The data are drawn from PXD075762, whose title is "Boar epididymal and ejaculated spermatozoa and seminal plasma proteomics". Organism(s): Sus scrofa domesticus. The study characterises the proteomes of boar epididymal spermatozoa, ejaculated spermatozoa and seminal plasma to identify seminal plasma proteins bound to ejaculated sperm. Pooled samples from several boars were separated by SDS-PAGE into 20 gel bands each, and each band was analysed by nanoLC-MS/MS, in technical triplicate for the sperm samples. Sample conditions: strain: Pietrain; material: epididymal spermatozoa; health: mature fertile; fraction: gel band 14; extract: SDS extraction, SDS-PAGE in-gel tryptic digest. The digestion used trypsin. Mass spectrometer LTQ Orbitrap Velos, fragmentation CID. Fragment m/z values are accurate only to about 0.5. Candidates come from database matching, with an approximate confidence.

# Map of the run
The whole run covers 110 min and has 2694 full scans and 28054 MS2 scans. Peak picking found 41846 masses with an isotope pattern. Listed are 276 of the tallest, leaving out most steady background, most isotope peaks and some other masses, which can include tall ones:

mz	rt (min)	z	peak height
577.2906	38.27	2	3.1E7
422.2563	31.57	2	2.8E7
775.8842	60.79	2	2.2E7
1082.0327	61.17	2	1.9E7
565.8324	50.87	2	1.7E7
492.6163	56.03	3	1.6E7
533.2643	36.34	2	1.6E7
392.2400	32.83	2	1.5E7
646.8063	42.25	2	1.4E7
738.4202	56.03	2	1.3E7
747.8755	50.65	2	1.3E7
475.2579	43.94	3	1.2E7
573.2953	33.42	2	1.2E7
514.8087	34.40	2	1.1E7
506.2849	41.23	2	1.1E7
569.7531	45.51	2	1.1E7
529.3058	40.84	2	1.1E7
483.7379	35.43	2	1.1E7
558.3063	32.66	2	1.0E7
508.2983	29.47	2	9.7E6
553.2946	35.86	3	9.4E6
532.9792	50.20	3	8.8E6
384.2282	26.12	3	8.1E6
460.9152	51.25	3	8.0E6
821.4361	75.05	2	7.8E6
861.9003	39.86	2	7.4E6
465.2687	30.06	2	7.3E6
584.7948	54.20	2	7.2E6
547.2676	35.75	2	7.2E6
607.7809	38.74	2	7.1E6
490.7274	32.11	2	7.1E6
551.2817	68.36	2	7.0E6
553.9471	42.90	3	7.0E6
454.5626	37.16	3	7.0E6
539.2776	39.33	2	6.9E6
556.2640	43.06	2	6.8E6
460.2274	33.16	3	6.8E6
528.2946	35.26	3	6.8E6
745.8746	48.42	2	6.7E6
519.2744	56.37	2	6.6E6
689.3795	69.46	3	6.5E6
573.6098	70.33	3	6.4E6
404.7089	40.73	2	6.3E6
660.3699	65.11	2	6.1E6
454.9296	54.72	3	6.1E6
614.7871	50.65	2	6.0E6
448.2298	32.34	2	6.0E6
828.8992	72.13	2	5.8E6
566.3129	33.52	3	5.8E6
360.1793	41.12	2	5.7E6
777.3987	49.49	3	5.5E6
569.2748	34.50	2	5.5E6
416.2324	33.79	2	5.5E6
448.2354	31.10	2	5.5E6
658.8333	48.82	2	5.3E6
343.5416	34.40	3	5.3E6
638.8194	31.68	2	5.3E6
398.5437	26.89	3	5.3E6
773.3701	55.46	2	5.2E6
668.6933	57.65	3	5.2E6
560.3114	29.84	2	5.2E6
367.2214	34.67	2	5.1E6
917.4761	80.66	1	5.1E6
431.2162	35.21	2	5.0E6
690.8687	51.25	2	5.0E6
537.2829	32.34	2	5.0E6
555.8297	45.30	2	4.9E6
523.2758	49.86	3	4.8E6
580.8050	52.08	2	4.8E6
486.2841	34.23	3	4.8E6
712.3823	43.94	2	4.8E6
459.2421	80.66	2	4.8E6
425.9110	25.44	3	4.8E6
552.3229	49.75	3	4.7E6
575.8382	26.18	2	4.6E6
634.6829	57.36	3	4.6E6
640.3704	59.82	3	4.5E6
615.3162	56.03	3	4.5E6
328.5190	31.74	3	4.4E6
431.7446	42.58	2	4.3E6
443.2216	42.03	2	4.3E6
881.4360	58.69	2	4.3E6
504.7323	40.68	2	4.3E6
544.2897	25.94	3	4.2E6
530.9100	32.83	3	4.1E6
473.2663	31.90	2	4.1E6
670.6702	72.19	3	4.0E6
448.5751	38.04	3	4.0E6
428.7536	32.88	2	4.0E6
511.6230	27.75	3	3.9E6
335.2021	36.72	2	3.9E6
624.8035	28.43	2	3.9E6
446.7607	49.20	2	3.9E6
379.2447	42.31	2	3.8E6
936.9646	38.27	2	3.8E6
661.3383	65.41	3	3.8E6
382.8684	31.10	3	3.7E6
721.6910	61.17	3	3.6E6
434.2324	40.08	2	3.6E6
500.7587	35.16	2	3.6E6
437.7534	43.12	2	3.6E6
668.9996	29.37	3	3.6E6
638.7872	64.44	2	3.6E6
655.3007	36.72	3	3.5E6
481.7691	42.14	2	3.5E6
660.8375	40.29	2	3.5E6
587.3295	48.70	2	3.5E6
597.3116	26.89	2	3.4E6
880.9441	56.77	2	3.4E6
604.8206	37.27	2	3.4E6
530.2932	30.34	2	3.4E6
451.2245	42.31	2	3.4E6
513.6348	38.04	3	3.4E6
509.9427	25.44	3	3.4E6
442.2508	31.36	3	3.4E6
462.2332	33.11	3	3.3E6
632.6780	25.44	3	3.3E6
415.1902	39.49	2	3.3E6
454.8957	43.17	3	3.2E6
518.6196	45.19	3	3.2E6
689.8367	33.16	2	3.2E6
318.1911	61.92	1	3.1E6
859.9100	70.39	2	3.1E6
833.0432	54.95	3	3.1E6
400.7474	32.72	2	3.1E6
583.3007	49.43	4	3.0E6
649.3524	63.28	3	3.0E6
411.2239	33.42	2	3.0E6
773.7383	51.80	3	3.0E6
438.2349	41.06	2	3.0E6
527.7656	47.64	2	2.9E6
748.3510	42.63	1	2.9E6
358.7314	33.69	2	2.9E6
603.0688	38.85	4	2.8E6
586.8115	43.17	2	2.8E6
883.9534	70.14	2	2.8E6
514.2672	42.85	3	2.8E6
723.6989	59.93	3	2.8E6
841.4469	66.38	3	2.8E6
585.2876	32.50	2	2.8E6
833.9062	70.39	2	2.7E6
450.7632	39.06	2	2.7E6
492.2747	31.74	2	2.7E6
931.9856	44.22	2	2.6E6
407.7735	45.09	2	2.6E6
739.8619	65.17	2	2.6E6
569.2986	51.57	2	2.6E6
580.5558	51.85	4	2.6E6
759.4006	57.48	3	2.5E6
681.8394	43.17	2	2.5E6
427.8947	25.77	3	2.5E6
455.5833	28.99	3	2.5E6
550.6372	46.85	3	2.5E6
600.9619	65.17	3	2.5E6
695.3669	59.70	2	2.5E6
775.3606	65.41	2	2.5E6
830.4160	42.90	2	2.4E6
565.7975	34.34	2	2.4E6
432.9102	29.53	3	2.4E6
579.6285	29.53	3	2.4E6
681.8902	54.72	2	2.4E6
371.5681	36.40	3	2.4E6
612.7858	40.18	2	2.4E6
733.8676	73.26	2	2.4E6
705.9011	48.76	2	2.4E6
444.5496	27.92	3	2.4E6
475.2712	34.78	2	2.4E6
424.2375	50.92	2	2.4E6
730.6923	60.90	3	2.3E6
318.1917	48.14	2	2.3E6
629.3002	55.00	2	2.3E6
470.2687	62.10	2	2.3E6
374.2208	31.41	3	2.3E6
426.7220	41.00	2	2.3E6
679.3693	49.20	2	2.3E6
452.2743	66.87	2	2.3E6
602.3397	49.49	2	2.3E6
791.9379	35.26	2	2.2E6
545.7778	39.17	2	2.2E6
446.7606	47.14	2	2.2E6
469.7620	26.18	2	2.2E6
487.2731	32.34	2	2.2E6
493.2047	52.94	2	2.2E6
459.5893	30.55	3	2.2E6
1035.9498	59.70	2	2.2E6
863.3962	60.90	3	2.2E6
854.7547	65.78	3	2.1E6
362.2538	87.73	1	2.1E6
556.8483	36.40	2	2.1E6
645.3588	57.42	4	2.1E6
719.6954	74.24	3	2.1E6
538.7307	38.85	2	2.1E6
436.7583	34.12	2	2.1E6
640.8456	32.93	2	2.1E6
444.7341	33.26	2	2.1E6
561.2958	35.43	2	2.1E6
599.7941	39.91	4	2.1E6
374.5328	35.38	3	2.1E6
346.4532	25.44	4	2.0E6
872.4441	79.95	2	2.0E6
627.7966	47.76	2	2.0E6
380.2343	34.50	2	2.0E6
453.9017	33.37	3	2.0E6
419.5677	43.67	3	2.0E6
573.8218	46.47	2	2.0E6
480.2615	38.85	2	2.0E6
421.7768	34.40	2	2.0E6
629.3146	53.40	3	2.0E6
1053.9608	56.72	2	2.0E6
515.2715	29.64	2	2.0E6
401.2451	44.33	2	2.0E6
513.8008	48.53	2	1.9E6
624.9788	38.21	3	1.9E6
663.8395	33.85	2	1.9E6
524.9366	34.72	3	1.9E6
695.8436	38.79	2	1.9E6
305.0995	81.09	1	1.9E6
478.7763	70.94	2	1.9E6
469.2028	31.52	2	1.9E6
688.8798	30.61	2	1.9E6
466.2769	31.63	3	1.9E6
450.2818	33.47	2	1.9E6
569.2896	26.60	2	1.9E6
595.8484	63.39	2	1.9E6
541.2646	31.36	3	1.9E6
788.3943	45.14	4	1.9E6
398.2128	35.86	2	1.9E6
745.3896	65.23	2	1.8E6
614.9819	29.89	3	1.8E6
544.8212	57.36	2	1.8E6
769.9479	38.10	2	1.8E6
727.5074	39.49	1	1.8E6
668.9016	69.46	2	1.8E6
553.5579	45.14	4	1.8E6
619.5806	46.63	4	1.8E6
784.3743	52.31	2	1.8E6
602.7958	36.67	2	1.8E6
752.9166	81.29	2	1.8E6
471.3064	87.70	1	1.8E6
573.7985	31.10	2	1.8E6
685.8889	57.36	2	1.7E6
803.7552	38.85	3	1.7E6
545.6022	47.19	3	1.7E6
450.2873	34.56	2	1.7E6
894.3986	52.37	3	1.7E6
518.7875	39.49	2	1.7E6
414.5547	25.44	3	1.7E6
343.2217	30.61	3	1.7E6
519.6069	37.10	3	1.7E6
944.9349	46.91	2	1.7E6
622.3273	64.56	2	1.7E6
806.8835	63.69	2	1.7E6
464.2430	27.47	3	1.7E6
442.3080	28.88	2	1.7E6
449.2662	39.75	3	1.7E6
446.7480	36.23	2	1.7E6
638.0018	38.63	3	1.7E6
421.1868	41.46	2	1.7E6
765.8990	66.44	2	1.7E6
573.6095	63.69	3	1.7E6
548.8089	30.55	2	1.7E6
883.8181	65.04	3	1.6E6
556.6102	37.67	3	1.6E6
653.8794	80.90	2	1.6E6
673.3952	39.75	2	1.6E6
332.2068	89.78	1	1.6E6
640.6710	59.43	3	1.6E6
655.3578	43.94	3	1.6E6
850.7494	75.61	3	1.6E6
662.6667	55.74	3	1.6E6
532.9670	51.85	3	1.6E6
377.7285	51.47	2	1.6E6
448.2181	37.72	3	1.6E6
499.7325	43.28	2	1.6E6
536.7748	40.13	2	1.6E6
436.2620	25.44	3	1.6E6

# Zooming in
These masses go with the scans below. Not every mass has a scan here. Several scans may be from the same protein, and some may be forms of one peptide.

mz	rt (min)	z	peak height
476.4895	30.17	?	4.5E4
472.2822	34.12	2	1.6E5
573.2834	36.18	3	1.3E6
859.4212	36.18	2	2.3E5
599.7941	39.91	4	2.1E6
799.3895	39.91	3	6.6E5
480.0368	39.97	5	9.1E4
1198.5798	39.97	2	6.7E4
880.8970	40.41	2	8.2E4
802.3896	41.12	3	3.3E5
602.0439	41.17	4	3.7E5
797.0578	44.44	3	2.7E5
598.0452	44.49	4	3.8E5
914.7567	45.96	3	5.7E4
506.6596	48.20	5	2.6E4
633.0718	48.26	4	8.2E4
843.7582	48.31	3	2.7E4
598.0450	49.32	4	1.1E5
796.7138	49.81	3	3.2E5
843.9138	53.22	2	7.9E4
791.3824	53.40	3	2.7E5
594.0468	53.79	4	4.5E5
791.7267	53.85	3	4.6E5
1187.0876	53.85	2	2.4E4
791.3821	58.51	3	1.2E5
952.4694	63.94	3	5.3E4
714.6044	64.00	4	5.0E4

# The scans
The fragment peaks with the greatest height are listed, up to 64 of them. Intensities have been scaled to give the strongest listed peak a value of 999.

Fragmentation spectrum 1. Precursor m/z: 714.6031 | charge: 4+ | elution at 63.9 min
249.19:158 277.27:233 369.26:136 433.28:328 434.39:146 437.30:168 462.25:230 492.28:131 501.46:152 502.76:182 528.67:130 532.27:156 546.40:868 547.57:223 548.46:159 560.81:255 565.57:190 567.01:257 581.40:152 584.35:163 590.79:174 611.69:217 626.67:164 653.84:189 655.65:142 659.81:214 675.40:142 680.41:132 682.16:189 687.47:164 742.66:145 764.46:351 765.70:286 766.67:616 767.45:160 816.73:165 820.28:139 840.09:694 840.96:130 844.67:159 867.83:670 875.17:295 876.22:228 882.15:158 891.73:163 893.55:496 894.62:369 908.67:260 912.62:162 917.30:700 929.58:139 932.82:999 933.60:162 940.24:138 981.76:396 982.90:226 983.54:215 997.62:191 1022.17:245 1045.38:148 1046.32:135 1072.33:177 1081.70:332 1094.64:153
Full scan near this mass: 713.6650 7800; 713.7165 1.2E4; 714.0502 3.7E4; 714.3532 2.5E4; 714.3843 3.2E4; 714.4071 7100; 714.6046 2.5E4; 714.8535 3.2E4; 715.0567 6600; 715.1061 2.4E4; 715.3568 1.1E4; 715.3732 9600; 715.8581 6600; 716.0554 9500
Sequence: EHGLIFM(ox)ETSAKTASNVEEAFINTAK at M+1 (confidence 50%) / EHGLIFM(ox)ETSAKTASN(deam)VEEAFINTAK (confidence 50%)
From: RAB2A, member RAS oncogene family (RAB2A, A0A0B8RSC2)
Interpreted peaks (best match): y4 433.28, b4 437.30, y5 546.40, y5 iso1 547.57, b10^2 581.40, y6-H2O 675.40, y7 764.46, b14^2 766.67, b16^2 867.83, y8 893.55, b17^2 917.30, b18^2 981.76, b20^2 1081.70

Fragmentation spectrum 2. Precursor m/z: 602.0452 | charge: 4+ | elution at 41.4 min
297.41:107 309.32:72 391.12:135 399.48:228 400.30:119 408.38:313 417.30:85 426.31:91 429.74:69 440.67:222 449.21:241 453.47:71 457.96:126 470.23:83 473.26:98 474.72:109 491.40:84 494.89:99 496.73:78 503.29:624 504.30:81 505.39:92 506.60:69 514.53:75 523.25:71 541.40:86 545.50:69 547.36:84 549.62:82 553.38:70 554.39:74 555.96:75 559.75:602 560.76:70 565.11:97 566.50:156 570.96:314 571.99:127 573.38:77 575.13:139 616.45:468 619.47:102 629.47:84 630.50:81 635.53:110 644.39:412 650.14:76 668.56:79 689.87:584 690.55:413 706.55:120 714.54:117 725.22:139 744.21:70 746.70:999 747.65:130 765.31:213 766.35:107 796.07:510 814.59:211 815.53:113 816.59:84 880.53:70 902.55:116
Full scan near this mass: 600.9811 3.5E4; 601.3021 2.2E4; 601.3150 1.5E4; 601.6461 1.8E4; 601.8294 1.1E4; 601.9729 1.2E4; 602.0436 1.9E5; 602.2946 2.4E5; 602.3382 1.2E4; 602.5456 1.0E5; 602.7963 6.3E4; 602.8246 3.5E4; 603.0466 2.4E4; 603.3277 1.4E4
Sequence: QHSNSNM(ox)VIM(ox)LIGNKSDLESR (confidence 99%)
From: RAB2A, member RAS oncogene family (RAB2A, A0A0B8RSC2)
Interpreted peaks: y3 391.12, b7^2 408.38, b4-H2O 449.21, b8^2 457.96, y9^2 503.29, b9^2 514.53, b5 554.39, y10^2 559.75, y11^2 616.45, y5 619.47, b11^2 644.39, y12^2 689.87, y13^2 746.70, y14^2 796.07

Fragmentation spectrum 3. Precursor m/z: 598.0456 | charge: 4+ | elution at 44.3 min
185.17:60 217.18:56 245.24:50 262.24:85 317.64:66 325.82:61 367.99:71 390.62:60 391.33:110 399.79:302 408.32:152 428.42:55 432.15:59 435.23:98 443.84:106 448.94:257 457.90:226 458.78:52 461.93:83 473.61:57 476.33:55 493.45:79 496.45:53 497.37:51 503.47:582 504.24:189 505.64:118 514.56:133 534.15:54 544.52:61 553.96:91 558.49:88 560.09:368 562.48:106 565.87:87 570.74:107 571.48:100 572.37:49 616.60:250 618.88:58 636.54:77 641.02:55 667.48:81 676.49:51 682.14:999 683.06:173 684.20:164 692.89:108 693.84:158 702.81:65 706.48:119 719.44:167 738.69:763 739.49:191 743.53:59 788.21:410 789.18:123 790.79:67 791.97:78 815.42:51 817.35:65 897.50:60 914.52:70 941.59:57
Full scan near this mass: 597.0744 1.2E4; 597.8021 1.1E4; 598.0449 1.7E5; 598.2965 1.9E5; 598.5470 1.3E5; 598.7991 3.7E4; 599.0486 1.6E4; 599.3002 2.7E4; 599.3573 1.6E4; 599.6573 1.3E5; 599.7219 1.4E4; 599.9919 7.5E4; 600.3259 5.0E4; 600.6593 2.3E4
Against scan 2, the neutral mass is about 16.00 Da lighter. The peaks in common include scan 2's b7^2, b8^2, b9^2, y3, y9^2, y10^2 and y11^2. Shifted by that mass, divided by the ion's charge: that scan's b11^2 to 636.54, y12^2 to 682.14, y13^2 to 738.69, y14^2 to 788.21.
Sequence: QHSNSNM(ox)VIMLIGNKSDLESR (confidence 98%)
From: RAB2A, member RAS oncogene family (RAB2A, A0A0B8RSC2)
Interpreted peaks: y2-NH3 245.24, y2 262.24, y3 391.33, b7^2 408.32, b8^2 457.90, y9^2 503.47, b9^2 514.56, y10^2 560.09, y11^2 616.60, b11^2 636.54, b18^3 667.48, y12^2 682.14, b12^2 692.89, y6 706.48, y13^2 738.69, y14^2 788.21, b7 815.42, b8-NH3 897.50, b8 914.52

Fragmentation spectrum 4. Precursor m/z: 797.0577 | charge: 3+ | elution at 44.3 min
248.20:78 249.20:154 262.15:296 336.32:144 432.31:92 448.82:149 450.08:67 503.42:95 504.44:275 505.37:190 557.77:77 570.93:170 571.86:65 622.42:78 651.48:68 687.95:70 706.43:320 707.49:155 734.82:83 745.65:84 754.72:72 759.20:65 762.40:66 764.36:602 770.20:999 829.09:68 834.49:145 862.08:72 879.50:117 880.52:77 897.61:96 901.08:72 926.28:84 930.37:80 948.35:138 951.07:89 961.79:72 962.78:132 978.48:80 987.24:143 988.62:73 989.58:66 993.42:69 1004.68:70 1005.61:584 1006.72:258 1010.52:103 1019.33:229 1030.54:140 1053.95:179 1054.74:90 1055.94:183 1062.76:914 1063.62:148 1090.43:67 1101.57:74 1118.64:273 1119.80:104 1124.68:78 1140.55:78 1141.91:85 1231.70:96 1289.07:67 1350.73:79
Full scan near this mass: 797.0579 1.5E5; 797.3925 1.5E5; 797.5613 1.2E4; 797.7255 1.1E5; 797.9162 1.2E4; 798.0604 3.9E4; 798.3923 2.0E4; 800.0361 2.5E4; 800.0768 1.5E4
Same neutral mass as scan 3, in a different charge state and at about the same time. Shared peaks include that scan's y2, y6 and y9^2.
Sequence: QHSNSNM(ox)VIMLIGNKSDLESR (confidence 65%) / QHSNSNMVIM(ox)LIGNKSDLESR (confidence 35%)
From: RAB2A, member RAS oncogene family (RAB2A, A0A0B8RSC2)
Interpreted peaks (best match): b2-H2O 248.20, b2-NH3 249.20, y2 262.15, y9^2 503.42, y4 504.44, b10-H2O^2 570.93, y6 706.43, y6 iso1 707.49, y7 834.49, y9-NH3 988.62, y9 1005.61, y9 iso1 1006.72, y18^2 1019.33, y19^2 1062.76, y10-NH3 1101.57, y10 1118.64, y10 iso1 1119.80, b10-H2O 1140.55, y11 1231.70

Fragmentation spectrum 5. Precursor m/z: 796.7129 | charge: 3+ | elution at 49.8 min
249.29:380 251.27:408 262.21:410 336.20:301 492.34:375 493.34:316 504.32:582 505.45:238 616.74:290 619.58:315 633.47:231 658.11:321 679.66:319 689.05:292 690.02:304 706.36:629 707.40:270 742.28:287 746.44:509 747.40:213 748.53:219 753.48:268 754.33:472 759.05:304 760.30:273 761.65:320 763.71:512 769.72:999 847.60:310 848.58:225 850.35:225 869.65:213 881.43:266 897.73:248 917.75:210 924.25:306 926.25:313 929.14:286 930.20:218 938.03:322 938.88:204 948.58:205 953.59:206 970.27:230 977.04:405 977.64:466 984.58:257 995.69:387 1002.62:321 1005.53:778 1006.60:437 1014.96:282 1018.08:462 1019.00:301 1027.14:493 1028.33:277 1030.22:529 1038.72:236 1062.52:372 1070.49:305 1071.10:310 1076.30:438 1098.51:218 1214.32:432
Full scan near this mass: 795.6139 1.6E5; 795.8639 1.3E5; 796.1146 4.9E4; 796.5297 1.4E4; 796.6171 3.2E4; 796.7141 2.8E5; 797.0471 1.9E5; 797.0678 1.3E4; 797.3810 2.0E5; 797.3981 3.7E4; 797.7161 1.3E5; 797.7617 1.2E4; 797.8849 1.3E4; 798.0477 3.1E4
Against scan 3, the neutral mass is about 1.04 Da lighter. Recurring here: that scan's y2, y6 and y11^2.
Sequence: (pyro)-QHSNSNM(ox)VIM(ox)LIGNKSDLESR (confidence 99%)
From: RAB2A, member RAS oncogene family (RAB2A, A0A0B8RSC2)
Interpreted peaks: y2 262.21, b3 336.20, y4 504.32, y4 iso1 505.45, y11^2 616.74, y12^2 690.02, y6 706.36, y6 iso1 707.40, y13^2 746.44, y15^2 869.65, y16-H2O^2 917.75, y8 948.58, y17^2 970.27, y9 1005.53, y9 iso1 1006.60, y18^2 1027.14, y19^2 1070.49, b20-H2O^2 1098.51

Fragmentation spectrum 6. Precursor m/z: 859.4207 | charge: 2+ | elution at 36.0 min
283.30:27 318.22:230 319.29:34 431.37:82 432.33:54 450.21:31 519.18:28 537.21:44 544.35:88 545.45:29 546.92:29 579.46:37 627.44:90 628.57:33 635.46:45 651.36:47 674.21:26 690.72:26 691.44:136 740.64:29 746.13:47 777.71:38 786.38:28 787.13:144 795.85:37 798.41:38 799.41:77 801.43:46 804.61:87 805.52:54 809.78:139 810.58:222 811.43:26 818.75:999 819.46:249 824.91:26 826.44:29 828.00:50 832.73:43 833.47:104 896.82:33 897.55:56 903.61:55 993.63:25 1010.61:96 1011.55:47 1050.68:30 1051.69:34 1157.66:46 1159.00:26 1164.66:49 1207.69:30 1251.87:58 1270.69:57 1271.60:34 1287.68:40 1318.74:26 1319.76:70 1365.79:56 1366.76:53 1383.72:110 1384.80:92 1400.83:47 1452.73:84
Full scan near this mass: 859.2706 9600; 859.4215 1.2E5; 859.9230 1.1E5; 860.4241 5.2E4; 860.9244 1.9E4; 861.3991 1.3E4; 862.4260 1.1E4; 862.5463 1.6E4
Sequence: QHSNSNM(ox)VIM(ox)LIGNK (confidence 99%)
From: RAB2A, member RAS oncogene family (RAB2A, A0A0B8RSC2)
Interpreted peaks: y3 318.22, y4 431.37, b4-NH3 450.21, b5-NH3 537.21, y5 544.35, y5 iso1 545.45, b6-NH3 651.36, y6 691.44, b7-NH3 798.41, y7 804.61, y7 iso1 805.52, y8 903.61, b9-NH3 1010.61, b9-NH3 iso1 1011.55, y9 1050.68, y10 1164.66, b11-NH3 1270.69, b11-NH3 iso1 1271.60, b11 1287.68, y12 1365.79, y12 iso1 1366.76, b12-NH3 1383.72, b12-NH3 iso1 1384.80, b12 1400.83, y13 1452.73

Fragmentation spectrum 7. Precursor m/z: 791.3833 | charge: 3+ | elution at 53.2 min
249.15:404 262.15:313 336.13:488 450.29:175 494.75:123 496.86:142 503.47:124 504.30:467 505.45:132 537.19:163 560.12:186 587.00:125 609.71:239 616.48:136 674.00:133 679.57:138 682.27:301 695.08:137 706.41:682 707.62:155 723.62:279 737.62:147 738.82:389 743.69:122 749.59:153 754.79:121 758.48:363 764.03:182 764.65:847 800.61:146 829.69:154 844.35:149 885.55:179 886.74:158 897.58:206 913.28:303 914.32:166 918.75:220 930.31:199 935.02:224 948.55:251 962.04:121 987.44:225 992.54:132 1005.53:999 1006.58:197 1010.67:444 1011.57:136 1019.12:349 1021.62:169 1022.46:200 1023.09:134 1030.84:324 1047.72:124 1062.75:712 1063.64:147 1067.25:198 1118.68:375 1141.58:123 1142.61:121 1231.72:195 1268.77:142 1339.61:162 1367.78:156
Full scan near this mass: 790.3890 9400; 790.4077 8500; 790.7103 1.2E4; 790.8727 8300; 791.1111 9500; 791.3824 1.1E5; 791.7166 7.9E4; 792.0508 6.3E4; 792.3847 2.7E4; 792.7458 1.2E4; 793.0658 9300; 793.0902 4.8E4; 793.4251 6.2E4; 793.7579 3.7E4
Against scan 5, the neutral mass is about 15.99 Da lighter. Shared peaks include scan 5's b3, y2, y4, y6, y8, y9 and y11^2. Shifted by that mass, divided by the ion's charge: scan 5's y12^2 to 682.27, y13^2 to 738.82, y17^2 to 962.04, y18^2 to 1019.12, y19^2 to 1062.75.
Sequence: (pyro)-QHSNSNM(ox)VIMLIGNKSDLESR (confidence 98%)
From: RAB2A, member RAS oncogene family (RAB2A, A0A0B8RSC2)
Interpreted peaks: b2 249.15, y2 262.15, b3 336.13, b4 450.29, y9^2 503.47, y4 504.30, y4 iso1 505.45, b5 537.19, y10^2 560.12, y11^2 616.48, y12^2 682.27, y6 706.41, y13^2 738.82, y16^2 918.75, b17^2 935.02, y8 948.55, y17^2 962.04, b9-H2O 992.54, y9 1005.53, y9 iso1 1006.58, y18^2 1019.12, y19^2 1062.75, y10 1118.68, b10 1141.58, y11 1231.72, b12 1367.78

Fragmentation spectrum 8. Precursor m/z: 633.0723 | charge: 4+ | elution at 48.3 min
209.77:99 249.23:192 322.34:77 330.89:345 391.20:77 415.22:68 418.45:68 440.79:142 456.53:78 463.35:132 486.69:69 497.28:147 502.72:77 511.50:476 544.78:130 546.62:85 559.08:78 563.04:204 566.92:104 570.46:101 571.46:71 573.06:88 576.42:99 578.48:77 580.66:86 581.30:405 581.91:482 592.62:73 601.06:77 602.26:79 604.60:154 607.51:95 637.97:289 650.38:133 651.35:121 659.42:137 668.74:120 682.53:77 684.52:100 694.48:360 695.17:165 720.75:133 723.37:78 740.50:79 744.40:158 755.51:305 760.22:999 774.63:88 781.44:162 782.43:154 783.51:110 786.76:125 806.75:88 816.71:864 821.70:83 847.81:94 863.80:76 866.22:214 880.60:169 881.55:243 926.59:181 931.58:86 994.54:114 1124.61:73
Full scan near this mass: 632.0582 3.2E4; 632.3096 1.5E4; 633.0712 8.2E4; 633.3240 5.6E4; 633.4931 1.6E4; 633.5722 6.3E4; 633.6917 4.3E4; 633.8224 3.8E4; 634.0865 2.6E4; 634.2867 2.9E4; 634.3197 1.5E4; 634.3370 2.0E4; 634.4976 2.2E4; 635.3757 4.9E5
Sequence: QHSNSNMVIMLIGNKSDLESRR (confidence 99%)
From: RAB2A, member RAS oncogene family (RAB2A, A0A0B8RSC2)
Interpreted peaks: y3^2 209.77, y5^2 or y2 330.89, y3 418.45, y14^3 544.78, y10^2 581.30, y11^2 637.97, y12^2 694.48, y20^3 755.51, y13^2 760.22, y14^2 816.71, y15^2 866.22, b17-H2O^2 926.59, y16^2 931.58, b9-NH3 994.54

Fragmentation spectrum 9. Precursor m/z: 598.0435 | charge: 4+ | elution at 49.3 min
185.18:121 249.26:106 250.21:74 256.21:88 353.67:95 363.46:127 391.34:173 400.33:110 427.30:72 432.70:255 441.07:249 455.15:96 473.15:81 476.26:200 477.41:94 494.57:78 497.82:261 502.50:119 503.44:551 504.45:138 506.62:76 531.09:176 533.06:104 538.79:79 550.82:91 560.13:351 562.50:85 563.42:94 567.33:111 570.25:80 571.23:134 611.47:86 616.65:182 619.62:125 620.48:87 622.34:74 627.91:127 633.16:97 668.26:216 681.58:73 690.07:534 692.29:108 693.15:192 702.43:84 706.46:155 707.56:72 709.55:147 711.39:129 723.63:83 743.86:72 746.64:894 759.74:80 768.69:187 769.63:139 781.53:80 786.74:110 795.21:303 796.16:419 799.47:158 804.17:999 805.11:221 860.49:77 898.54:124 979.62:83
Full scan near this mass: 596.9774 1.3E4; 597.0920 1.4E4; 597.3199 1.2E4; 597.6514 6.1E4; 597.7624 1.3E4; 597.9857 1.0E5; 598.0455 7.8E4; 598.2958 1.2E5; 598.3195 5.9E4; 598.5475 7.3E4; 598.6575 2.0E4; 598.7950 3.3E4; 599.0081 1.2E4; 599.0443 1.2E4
Same precursor as scan 3, but 5 min later. A modification may sit on another residue here, which would move the fragments between the two sites. Shared peaks include that scan's b12^2, y3, y6, y9^2, y10^2 and y11^2.
Sequence: QHSNSNMVIM(ox)LIGNKSDLESR (confidence 99%)
From: RAB2A, member RAS oncogene family (RAB2A, A0A0B8RSC2)
Interpreted peaks: b2-NH3 249.26, y3 391.34, b7^2 400.33, y9^2 503.44, y4 504.45, b9^2 506.62, y10^2 560.13, y11^2 616.65, y12^2 690.07, b12^2 693.15, y6 706.46, y6 iso1 707.56, y13^2 746.64, b7-H2O 781.53, y14^2 796.16, b7 799.47, b8 898.54

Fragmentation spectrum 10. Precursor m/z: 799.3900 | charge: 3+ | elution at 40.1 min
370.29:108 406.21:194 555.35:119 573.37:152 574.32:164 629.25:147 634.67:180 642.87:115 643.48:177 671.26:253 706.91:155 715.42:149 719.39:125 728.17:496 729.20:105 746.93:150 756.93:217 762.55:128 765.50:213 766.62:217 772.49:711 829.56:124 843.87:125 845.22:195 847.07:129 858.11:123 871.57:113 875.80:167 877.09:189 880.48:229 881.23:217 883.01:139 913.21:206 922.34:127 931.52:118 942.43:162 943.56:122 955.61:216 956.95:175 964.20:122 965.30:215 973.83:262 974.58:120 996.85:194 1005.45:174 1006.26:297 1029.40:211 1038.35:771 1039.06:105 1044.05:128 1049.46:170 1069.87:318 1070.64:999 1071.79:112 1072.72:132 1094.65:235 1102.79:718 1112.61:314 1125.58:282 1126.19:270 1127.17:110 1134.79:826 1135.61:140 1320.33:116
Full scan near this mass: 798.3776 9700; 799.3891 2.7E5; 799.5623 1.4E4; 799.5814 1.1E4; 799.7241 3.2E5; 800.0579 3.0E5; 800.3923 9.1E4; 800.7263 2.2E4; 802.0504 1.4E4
Sequence: KEEGEAFAREHGLIFM(ox)ETSAK (confidence 99%)
From: RAB2A, member RAS oncogene family (RAB2A, A0A0B8RSC2)
Interpreted peaks: y4 406.21, b5 573.37, b10^2 574.32, b11^2 642.87, b12^2 671.26, b13^2 728.17, y20^3 756.93, y7 829.56, b15^2 858.11, y15^2 877.09, b16^2 931.52, y8 942.43, y8 iso1 943.56, y18^2 1005.45, y19^2 1069.87, y10 1112.61, b20^2 or y20-H2O^2 1125.58, y20^2 1134.79

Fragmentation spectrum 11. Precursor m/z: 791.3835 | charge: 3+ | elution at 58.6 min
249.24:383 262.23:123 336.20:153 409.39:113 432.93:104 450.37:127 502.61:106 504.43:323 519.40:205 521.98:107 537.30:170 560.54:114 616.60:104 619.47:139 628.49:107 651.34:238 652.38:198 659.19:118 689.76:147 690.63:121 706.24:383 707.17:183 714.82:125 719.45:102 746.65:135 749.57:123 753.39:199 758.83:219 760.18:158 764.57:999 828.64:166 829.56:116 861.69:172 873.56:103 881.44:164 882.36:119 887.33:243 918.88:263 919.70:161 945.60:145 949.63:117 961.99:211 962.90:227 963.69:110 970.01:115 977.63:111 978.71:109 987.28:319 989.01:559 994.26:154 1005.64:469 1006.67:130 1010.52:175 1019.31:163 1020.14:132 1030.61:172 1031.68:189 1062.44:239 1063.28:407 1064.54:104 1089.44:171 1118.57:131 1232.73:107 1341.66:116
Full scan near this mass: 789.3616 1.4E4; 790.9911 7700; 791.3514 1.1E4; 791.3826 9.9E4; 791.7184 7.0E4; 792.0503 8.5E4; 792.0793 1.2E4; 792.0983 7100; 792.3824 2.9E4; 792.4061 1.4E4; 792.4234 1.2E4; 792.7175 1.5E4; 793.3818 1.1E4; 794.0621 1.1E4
Same precursor as scan 7, but 5 min later. A modification may sit on another residue here, which would move the fragments between the two sites. Shared peaks include scan 7's y4, y6, y9, y10, y11^2, y16^2, y17^2 and y18^2.
Sequence: (pyro)-QHSNSNMVIM(ox)LIGNKSDLESR (confidence 98%)
From: RAB2A, member RAS oncogene family (RAB2A, A0A0B8RSC2)
Interpreted peaks: b2 249.24, y2 262.23, b3 336.20, b4 450.37, y4 504.43, b5 537.30, y11^2 616.60, y5 619.47, b6 651.34, y6 706.24, y6 iso1 707.17, y13^2 746.65, y15^2 861.69, b8 881.44, b8 iso1 882.36, y16^2 918.88, y17^2 961.99, y9 1005.64, y9 iso1 1006.67, y18^2 1019.31, y10 1118.57

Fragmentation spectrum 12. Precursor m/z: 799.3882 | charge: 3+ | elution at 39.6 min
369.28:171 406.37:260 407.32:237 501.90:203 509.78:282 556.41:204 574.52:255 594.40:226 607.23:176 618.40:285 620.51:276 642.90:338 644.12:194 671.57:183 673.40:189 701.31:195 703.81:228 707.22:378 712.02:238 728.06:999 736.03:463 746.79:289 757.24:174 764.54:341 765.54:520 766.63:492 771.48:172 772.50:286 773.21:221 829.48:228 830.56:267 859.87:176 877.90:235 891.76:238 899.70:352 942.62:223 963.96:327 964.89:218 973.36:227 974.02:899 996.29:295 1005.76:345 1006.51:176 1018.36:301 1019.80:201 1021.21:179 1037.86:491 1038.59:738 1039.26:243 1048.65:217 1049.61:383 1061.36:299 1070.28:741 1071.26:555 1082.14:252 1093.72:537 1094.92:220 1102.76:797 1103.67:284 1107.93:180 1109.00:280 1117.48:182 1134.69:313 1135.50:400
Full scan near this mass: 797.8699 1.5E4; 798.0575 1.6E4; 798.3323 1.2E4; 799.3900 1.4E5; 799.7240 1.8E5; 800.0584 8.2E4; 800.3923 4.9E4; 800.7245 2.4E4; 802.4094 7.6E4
Same precursor as scan 10. Shared peaks include scan 10's b12^2, b13^2, y4, y7, y8, y18^2, y19^2 and y20^2.
Sequence: KEEGEAFAREHGLIFM(ox)ETSAK (confidence 99%)
From: RAB2A, member RAS oncogene family (RAB2A, A0A0B8RSC2)
Interpreted peaks: y4 406.37, b9^2 509.78, b10^2 574.52, b11^2 642.90, b12^2 671.57, b13^2 728.06, y7 829.48, y8 942.62, y18^2 1005.76, b9 1018.36, y19^2 1070.28, y20^2 1134.69

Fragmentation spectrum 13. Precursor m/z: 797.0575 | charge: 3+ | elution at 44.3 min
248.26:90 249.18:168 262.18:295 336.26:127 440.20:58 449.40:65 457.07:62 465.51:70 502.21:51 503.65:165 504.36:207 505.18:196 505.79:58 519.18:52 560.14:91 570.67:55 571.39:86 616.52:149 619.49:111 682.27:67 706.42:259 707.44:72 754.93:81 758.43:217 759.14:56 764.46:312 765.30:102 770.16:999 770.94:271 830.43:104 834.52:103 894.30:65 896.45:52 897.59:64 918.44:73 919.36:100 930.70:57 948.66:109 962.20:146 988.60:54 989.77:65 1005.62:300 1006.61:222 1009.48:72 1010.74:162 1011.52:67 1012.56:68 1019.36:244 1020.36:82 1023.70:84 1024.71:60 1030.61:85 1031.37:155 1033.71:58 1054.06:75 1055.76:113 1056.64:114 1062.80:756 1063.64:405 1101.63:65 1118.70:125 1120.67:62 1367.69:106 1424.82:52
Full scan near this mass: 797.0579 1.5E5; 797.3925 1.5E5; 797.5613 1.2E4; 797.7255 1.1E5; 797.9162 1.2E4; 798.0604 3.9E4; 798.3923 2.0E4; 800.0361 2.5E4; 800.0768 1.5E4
Same neutral mass as scan 3, at another charge and at about the same time. The peaks in common include scan 3's y2, y6, y9^2, y10^2 and y11^2.
Sequence: QHSNSNM(ox)VIMLIGNKSDLESR (confidence 95%) / QHSNSNMVIM(ox)LIGNKSDLESR (confidence 5%)
From: RAB2A, member RAS oncogene family (RAB2A, A0A0B8RSC2)
Interpreted peaks (best match): b2-H2O 248.26, b2-NH3 249.18, y2 262.18, b3-NH3 336.26, y9^2 503.65, y4 504.36, y10^2 560.14, y11^2 616.52, y5 619.49, y6 706.42, y6 iso1 707.44, y7 834.52, b8-H2O 896.45, y16^2 918.44, y8-H2O 930.70, y8 948.66, y17^2 962.20, y9-NH3 988.60, y9 1005.62, y9 iso1 1006.61, b9-H2O 1009.48, y18^2 1019.36, b19-H2O^2 1055.76, y19^2 1062.80, y10-NH3 1101.63, y10 1118.70, b13-NH3 1424.82

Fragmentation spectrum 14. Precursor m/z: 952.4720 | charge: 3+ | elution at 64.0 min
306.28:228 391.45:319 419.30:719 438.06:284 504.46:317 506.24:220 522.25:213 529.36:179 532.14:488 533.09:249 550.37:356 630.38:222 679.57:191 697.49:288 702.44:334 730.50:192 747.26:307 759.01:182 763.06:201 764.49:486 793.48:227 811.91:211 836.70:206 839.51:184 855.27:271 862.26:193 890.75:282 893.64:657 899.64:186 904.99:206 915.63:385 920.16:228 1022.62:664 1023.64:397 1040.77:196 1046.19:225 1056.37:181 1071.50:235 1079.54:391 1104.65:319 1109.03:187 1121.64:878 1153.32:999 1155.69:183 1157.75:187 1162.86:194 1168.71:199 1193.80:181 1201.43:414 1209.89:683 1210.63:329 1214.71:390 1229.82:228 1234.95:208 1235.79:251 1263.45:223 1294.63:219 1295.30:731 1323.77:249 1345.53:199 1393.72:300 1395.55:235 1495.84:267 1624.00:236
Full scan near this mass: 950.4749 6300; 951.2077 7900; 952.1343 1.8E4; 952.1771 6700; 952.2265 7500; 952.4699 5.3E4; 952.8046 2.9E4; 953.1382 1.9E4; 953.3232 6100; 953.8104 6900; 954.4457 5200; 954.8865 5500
Sequence: EHGLIFM(ox)ETSAKTASNVEEAFINTAK at M+1 (confidence 90%)
From: RAB2A, member RAS oncogene family (RAB2A, A0A0B8RSC2)
Interpreted peaks: b3-H2O 306.28, b4-H2O 419.30, y5-NH3 529.36, b5 550.37, b6 or y13^2 697.49, y7 764.49, y15^2 811.91, y8 893.64, y9 1022.62, y9 iso1 1023.64, b19^2 1046.19, y20^2 1079.54, y10-NH3 1104.65, y10 1121.64, y21^2 1153.32, y22^2 1209.89, b11-H2O 1214.71, y11 1235.79, y24^2 1294.63, y13 1393.72

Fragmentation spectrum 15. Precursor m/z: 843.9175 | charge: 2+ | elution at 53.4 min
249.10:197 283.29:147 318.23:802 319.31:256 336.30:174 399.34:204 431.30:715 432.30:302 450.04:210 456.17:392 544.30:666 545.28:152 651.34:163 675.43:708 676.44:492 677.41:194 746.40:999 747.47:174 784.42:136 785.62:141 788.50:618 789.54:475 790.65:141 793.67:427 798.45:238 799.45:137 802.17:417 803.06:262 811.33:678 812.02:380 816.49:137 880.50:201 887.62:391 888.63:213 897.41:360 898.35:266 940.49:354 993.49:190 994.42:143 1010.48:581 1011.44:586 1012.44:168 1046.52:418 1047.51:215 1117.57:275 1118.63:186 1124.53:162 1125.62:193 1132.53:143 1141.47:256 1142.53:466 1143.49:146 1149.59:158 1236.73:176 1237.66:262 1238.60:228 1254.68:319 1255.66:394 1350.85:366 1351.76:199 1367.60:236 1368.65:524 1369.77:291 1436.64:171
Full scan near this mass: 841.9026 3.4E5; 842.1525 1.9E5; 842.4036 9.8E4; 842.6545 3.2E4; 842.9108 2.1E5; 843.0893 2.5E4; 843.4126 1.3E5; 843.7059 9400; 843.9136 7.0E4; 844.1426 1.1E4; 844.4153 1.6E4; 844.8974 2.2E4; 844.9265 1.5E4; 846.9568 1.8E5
Sequence: QHSNSNMVIMLIGNK at M+1 (confidence 45%) / QHSNSNMVIMLIGN(deam)K (confidence 45%) / other (confidence 10%)
From: RAB2A, member RAS oncogene family (RAB2A, A0A0B8RSC2)
Interpreted peaks (best match): b2-NH3 249.10, y3 318.23, b3-NH3 336.30, y4 431.30, y5 544.30, y5 iso1 545.28, b6-NH3 651.34, y6 675.43, y7 788.50, b8-H2O 880.50, y8 887.62, y8 iso1 888.63, b9-H2O 993.49, b9-H2O iso1 994.42, b9 1011.44, b9 iso1 1012.44, b10-H2O 1124.53, y10 1132.53, b10 1142.53, b10 iso1 1143.49, b11-H2O 1237.66, b11 1255.66, b12 1368.65, b12 iso1 1369.77

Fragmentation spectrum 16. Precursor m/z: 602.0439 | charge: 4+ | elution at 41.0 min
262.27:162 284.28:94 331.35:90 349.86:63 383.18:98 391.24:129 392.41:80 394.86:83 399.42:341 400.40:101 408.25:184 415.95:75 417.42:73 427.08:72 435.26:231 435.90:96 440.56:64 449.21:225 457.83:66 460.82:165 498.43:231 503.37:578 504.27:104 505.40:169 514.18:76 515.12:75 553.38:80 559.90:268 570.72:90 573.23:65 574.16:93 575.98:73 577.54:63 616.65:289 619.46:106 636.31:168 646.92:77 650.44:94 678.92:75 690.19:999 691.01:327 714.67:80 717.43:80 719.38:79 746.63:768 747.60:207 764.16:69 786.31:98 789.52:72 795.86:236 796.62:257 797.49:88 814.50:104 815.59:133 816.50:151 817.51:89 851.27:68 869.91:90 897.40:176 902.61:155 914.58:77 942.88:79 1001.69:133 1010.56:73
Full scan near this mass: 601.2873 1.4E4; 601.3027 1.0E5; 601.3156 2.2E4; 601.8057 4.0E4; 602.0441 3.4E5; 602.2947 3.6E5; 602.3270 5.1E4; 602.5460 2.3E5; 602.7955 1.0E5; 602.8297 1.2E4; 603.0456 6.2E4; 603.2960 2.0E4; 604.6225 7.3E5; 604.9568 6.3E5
The same precursor as scan 2 and at about the same time. Shared peaks include that scan's b8^2, y3, y5, y9^2, y10^2, y11^2, y12^2 and y13^2.
Sequence: QHSNSNM(ox)VIM(ox)LIGNKSDLESR (confidence 99%)
From: RAB2A, member RAS oncogene family (RAB2A, A0A0B8RSC2)
Interpreted peaks: y2 262.27, y3 391.24, b7^2 408.25, b8^2 457.83, y9^2 503.37, y10^2 559.90, y11^2 616.65, y5 619.46, b6-H2O 650.44, y12^2 690.19, y13^2 746.63, b7 815.59, y7-H2O 816.50, y7-H2O iso1 817.51, y15^2 869.91, b8-NH3 897.40, b8 914.58, b9-NH3 1010.56

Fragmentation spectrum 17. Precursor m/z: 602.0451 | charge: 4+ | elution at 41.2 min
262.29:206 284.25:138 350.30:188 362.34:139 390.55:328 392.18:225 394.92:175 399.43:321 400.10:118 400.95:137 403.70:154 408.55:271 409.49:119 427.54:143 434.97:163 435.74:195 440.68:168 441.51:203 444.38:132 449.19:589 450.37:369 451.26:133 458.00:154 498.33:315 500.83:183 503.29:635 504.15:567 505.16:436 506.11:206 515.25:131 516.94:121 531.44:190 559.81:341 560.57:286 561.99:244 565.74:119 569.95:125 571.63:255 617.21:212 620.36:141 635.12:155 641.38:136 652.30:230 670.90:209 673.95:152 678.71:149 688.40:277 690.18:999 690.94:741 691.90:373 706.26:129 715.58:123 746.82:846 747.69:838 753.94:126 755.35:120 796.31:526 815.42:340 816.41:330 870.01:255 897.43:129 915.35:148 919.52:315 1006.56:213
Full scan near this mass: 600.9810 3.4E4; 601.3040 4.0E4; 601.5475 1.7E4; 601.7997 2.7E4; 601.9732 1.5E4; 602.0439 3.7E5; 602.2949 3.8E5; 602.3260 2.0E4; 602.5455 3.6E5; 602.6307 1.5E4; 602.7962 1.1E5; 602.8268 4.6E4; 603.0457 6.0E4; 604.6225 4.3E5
Same precursor as scan 2 and at about the same time. The peaks in common include scan 2's y9^2, y10^2, y12^2, y13^2 and y14^2.
Sequence: QHSNSNM(ox)VIM(ox)LIGNKSDLESR (confidence 75%) / other (confidence 25%)
From: RAB2A, member RAS oncogene family (RAB2A, A0A0B8RSC2), if the peptide is right
Interpreted peaks: y2 262.29, y13^3 498.33, y9^2 503.29, y10^2 559.81, y6-H2O 688.40, y12^2 690.18, y6 706.26, y13^2 746.82, y14^2 796.31, b7 815.42, b8-NH3 897.43

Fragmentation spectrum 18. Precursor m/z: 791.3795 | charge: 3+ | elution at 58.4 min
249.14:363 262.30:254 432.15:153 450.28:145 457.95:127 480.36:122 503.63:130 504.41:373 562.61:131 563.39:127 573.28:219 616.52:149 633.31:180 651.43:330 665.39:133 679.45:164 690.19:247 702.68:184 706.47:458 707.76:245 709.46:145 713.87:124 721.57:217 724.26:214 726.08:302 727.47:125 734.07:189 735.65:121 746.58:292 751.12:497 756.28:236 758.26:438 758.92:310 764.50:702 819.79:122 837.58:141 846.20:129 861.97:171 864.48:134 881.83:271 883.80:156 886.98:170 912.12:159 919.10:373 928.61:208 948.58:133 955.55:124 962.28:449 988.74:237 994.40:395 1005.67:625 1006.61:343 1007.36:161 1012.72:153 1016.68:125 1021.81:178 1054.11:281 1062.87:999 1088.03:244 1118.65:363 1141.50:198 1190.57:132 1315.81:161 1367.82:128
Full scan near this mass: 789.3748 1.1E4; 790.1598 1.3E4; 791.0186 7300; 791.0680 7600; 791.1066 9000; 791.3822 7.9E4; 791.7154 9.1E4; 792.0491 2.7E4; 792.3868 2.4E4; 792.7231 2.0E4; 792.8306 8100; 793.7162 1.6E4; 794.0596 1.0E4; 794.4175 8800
Same precursor as scan 7, but 5 min later. A modification may sit on another residue here, which would move the fragments between the two sites. The peaks in common include that scan's y6, y8, y9, y9^2, y10, y11^2, y17^2 and y19^2.
Sequence: (pyro)-QHSNSNMVIM(ox)LIGNKSDLESR (confidence 98%)
From: RAB2A, member RAS oncogene family (RAB2A, A0A0B8RSC2)
Interpreted peaks: b2 249.14, y2 262.30, b4 450.28, y9^2 503.63, y4 504.41, y11^2 616.52, b6-H2O 633.31, b6 651.43, y12^2 690.19, y6 706.47, y13^2 746.58, b8-NH3 864.48, y8 948.58, y17^2 962.28, b9 994.40, y9 1005.67, y9 iso1 1006.61, y19^2 1062.87, y10 1118.65, b10 1141.50, b12 1367.82

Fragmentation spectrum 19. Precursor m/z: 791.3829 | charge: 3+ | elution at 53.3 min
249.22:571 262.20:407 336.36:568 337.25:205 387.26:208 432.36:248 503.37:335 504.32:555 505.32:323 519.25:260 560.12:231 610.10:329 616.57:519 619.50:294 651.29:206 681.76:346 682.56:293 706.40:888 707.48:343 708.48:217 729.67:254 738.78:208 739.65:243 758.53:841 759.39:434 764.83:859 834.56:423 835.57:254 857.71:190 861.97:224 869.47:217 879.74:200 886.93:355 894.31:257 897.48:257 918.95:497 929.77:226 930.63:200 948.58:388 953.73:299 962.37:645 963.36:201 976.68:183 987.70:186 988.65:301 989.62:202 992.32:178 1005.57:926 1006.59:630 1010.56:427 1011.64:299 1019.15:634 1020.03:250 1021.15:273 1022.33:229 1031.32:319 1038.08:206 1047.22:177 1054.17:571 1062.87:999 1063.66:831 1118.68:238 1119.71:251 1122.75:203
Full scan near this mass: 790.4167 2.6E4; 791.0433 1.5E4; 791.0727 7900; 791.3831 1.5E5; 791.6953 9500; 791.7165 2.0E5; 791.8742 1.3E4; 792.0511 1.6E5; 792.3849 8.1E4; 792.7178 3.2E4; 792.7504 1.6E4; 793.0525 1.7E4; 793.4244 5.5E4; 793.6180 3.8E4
The same precursor as scan 7 and at about the same time. Recurring here: that scan's y10, y10^2, y11^2, y13^2, y16^2, y17^2, y18^2 and y19^2.
Sequence: (pyro)-QHSNSNM(ox)VIMLIGNKSDLESR (confidence 98%)
From: RAB2A, member RAS oncogene family (RAB2A, A0A0B8RSC2)
Interpreted peaks: b2 249.22, y2 262.20, b3 336.36, y9^2 503.37, y4 504.32, b5-H2O 519.25, y10^2 560.12, y11^2 616.57, y5 619.50, b6 651.29, y12^2 681.76, y6 706.40, y6 iso1 707.48, y13-H2O^2 729.67, y13^2 738.78, y7 834.56, y7 iso1 835.57, a8 869.47, b8 897.48, y16^2 918.95, y8 948.58, y17^2 962.37, y9 1005.57, y9 iso1 1006.59, b9 1010.56, b9 iso1 1011.64, y18^2 1019.15, b19-H2O^2 1047.22, y19^2 1062.87, y10 1118.68

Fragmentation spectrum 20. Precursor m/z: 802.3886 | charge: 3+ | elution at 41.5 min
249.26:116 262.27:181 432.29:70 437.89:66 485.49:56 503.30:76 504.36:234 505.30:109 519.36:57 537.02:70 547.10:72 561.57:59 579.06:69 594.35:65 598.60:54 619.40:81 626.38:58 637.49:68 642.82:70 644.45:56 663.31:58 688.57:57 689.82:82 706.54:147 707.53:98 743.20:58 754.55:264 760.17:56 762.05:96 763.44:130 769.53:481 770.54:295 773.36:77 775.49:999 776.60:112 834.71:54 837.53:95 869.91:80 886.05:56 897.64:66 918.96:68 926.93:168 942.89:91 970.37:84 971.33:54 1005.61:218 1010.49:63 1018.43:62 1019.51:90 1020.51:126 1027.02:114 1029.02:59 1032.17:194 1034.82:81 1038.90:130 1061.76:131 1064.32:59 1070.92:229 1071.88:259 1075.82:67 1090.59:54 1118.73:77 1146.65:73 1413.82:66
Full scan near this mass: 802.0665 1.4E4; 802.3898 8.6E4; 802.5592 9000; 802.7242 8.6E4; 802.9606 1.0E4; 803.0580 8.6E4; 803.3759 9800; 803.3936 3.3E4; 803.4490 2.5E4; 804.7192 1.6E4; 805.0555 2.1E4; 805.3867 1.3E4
The same neutral mass as scan 16, at another charge and at about the same time. The peaks in common include scan 16's y2, y5, y9^2 and y12^2.
Sequence: QHSNSNM(ox)VIM(ox)LIGNKSDLESR (confidence 99%)
From: RAB2A, member RAS oncogene family (RAB2A, A0A0B8RSC2)
Interpreted peaks: b2-NH3 249.26, y2 262.27, y9^2 503.30, y4 504.36, y5 619.40, b11^2 644.45, y12^2 689.82, y6 706.54, y16^2 926.93, y17^2 970.37, y9 1005.61, b9-NH3 1010.49, y18^2 1027.02, y19-H2O^2 1061.76, y19^2 1070.92, y10 1118.73

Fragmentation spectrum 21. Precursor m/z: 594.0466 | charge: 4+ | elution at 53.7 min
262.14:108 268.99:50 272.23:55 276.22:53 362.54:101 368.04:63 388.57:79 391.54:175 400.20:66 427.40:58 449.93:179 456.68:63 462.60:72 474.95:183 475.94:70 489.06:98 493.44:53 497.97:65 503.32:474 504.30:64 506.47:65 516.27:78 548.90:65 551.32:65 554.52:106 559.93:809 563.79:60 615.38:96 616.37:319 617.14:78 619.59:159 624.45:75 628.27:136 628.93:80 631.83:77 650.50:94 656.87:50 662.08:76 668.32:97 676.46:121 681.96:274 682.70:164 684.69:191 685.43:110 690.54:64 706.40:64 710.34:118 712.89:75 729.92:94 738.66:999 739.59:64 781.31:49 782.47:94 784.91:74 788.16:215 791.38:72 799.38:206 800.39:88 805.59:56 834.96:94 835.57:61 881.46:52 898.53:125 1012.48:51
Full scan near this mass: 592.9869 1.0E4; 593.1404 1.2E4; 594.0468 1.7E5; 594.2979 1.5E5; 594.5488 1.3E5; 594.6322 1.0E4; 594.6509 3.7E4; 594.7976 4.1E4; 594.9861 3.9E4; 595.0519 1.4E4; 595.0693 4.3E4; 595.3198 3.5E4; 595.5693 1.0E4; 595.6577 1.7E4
Compared with scan 9, the neutral mass is about 15.99 Da lighter. The peaks in common include scan 9's b7, b8, y6, y9^2, y10^2 and y11^2. Shifted by that mass, divided by the ion's charge: that scan's y12^2 to 681.96, y13^2 to 738.66, y14^2 to 788.16.
Sequence: QHSNSNMVIMLIGNKSDLESR (confidence 99%)
From: RAB2A, member RAS oncogene family (RAB2A, A0A0B8RSC2)
Interpreted peaks: y2 262.14, y3 or b7-H2O^2 391.54, b8^2 449.93, y8^2 474.95, y9^2 503.32, b5 554.52, y10^2 559.93, y11^2 616.37, y5 or b11-H2O^2 619.59, b11^2 628.27, b6-H2O 650.50, b6 668.32, y12^2 681.96, y6 706.40, y13^2 738.66, b7-NH3 782.47, y14^2 788.16, b7 799.38, b7 iso1 800.39, b8-NH3 881.46, b8 898.53

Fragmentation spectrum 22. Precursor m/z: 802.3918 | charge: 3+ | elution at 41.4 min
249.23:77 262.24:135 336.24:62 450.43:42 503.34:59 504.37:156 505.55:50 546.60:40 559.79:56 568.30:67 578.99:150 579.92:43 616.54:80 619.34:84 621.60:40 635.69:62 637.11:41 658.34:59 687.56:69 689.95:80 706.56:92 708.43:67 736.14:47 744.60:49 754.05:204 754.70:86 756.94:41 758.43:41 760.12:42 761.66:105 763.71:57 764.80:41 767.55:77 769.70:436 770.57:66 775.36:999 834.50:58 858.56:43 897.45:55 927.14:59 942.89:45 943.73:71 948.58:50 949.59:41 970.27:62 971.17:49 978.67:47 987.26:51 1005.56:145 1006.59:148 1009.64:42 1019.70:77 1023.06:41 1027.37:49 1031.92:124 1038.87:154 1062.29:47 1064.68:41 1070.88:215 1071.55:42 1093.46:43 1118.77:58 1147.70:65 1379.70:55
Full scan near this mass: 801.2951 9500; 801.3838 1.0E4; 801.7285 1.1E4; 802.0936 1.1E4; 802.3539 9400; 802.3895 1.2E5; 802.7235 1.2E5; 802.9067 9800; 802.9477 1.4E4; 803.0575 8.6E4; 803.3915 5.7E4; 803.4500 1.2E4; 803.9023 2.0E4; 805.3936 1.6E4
Same neutral mass as scan 2, in a different charge state and at about the same time. Shared peaks include that scan's y5, y9^2, y10^2, y11^2 and y12^2.
Sequence: QHSNSNM(ox)VIM(ox)LIGNKSDLESR (confidence 99%)
From: RAB2A, member RAS oncogene family (RAB2A, A0A0B8RSC2)
Interpreted peaks: b2-NH3 249.23, y2 262.24, b3-NH3 336.24, y9^2 503.34, y4 504.37, y4 iso1 505.55, y10^2 559.79, b10-H2O^2 578.99, y11^2 616.54, y5 619.34, y12^2 689.95, y6 706.56, y7 834.50, b8-NH3 897.45, y8 948.58, y17^2 970.27, y9 1005.56, y19^2 1070.88, y10 1118.77

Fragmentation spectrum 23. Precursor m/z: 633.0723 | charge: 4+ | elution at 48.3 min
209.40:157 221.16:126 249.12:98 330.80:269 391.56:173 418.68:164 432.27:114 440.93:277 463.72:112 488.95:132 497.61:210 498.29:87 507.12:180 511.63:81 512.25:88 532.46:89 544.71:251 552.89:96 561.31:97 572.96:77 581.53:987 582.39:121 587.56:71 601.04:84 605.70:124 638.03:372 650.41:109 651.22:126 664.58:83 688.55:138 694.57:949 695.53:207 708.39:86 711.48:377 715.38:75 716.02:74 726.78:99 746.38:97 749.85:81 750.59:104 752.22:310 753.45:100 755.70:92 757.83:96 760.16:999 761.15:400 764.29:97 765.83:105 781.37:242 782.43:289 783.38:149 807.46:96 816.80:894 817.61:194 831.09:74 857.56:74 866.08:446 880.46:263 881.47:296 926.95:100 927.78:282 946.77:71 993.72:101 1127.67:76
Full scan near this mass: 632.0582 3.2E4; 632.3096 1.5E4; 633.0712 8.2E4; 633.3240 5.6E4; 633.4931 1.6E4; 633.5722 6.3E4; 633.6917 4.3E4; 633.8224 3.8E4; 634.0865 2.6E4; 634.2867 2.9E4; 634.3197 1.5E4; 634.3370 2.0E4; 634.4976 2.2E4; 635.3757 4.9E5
Same precursor as scan 8 and at about the same time. The peaks in common include scan 8's y10^2, y11^2, y12^2, y13^2, y14^2, y15^2 and y20^3.
Sequence: QHSNSNMVIMLIGNKSDLESRR (confidence 99%)
From: RAB2A, member RAS oncogene family (RAB2A, A0A0B8RSC2)
Interpreted peaks: b2-NH3 249.12, y5^2 330.80, y13^3 507.12, y9^2 552.89, y10^2 581.53, y11^2 638.03, b6-NH3 651.22, y18^3 688.55, y12^2 694.57, y20^3 755.70, y13^2 760.16, b7-H2O 781.37, y14^2 816.80, y15^2 866.08, b8-H2O 880.46

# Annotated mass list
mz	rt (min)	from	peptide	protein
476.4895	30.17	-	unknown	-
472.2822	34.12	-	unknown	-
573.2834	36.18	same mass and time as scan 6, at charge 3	QHSNSNM(ox)VIM(ox)LIGNK	RAB2A
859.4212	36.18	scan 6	QHSNSNM(ox)VIM(ox)LIGNK	RAB2A
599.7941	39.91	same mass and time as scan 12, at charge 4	KEEGEAFAREHGLIFM(ox)ETSAK	RAB2A
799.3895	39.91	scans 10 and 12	KEEGEAFAREHGLIFM(ox)ETSAK	RAB2A
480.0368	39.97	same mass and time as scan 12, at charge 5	KEEGEAFAREHGLIFM(ox)ETSAK	RAB2A
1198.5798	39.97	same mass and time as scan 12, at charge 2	KEEGEAFAREHGLIFM(ox)ETSAK	RAB2A
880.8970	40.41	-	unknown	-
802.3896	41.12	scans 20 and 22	QHSNSNM(ox)VIM(ox)LIGNKSDLESR	RAB2A
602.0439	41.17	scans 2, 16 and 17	QHSNSNM(ox)VIM(ox)LIGNKSDLESR	RAB2A
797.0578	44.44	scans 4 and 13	QHSNSNM(ox)VIMLIGNKSDLESR (site uncertain)	RAB2A
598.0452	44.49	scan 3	QHSNSNM(ox)VIMLIGNKSDLESR	RAB2A
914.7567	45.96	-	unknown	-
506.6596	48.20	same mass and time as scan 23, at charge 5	QHSNSNMVIMLIGNKSDLESRR	RAB2A
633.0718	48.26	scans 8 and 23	QHSNSNMVIMLIGNKSDLESRR	RAB2A
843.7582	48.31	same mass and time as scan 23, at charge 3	QHSNSNMVIMLIGNKSDLESRR	RAB2A
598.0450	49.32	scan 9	QHSNSNMVIM(ox)LIGNKSDLESR	RAB2A
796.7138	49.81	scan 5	(pyro)-QHSNSNM(ox)VIM(ox)LIGNKSDLESR	RAB2A
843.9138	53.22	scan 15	QHSNSNMVIMLIGNK at M+1 (modification uncertain)	RAB2A
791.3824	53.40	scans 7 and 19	(pyro)-QHSNSNM(ox)VIMLIGNKSDLESR	RAB2A
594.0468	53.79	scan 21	QHSNSNMVIMLIGNKSDLESR	RAB2A
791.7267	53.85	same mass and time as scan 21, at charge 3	QHSNSNMVIMLIGNKSDLESR	RAB2A
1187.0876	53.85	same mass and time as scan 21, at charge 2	QHSNSNMVIMLIGNKSDLESR	RAB2A
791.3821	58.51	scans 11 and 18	(pyro)-QHSNSNMVIM(ox)LIGNKSDLESR	RAB2A
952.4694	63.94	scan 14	EHGLIFM(ox)ETSAKTASNVEEAFINTAK at M+1	RAB2A
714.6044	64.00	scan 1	EHGLIFM(ox)ETSAKTASNVEEAFINTAK at M+1 (uncertain)	RAB2A

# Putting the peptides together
- Scans 1, 2, 3, 4, 5, 6, 7, 8, 9, 10, 11, 12, 13, 14, 15, 16, 18, 19, 20, 21, 22 and 23: 5 peptides of RAB2A, member RAS oncogene family (RAB2A, A0A0B8RSC2). These scans cover residues 106-127 and 131-165 of its 212 residues. Scan 17 may belong here too.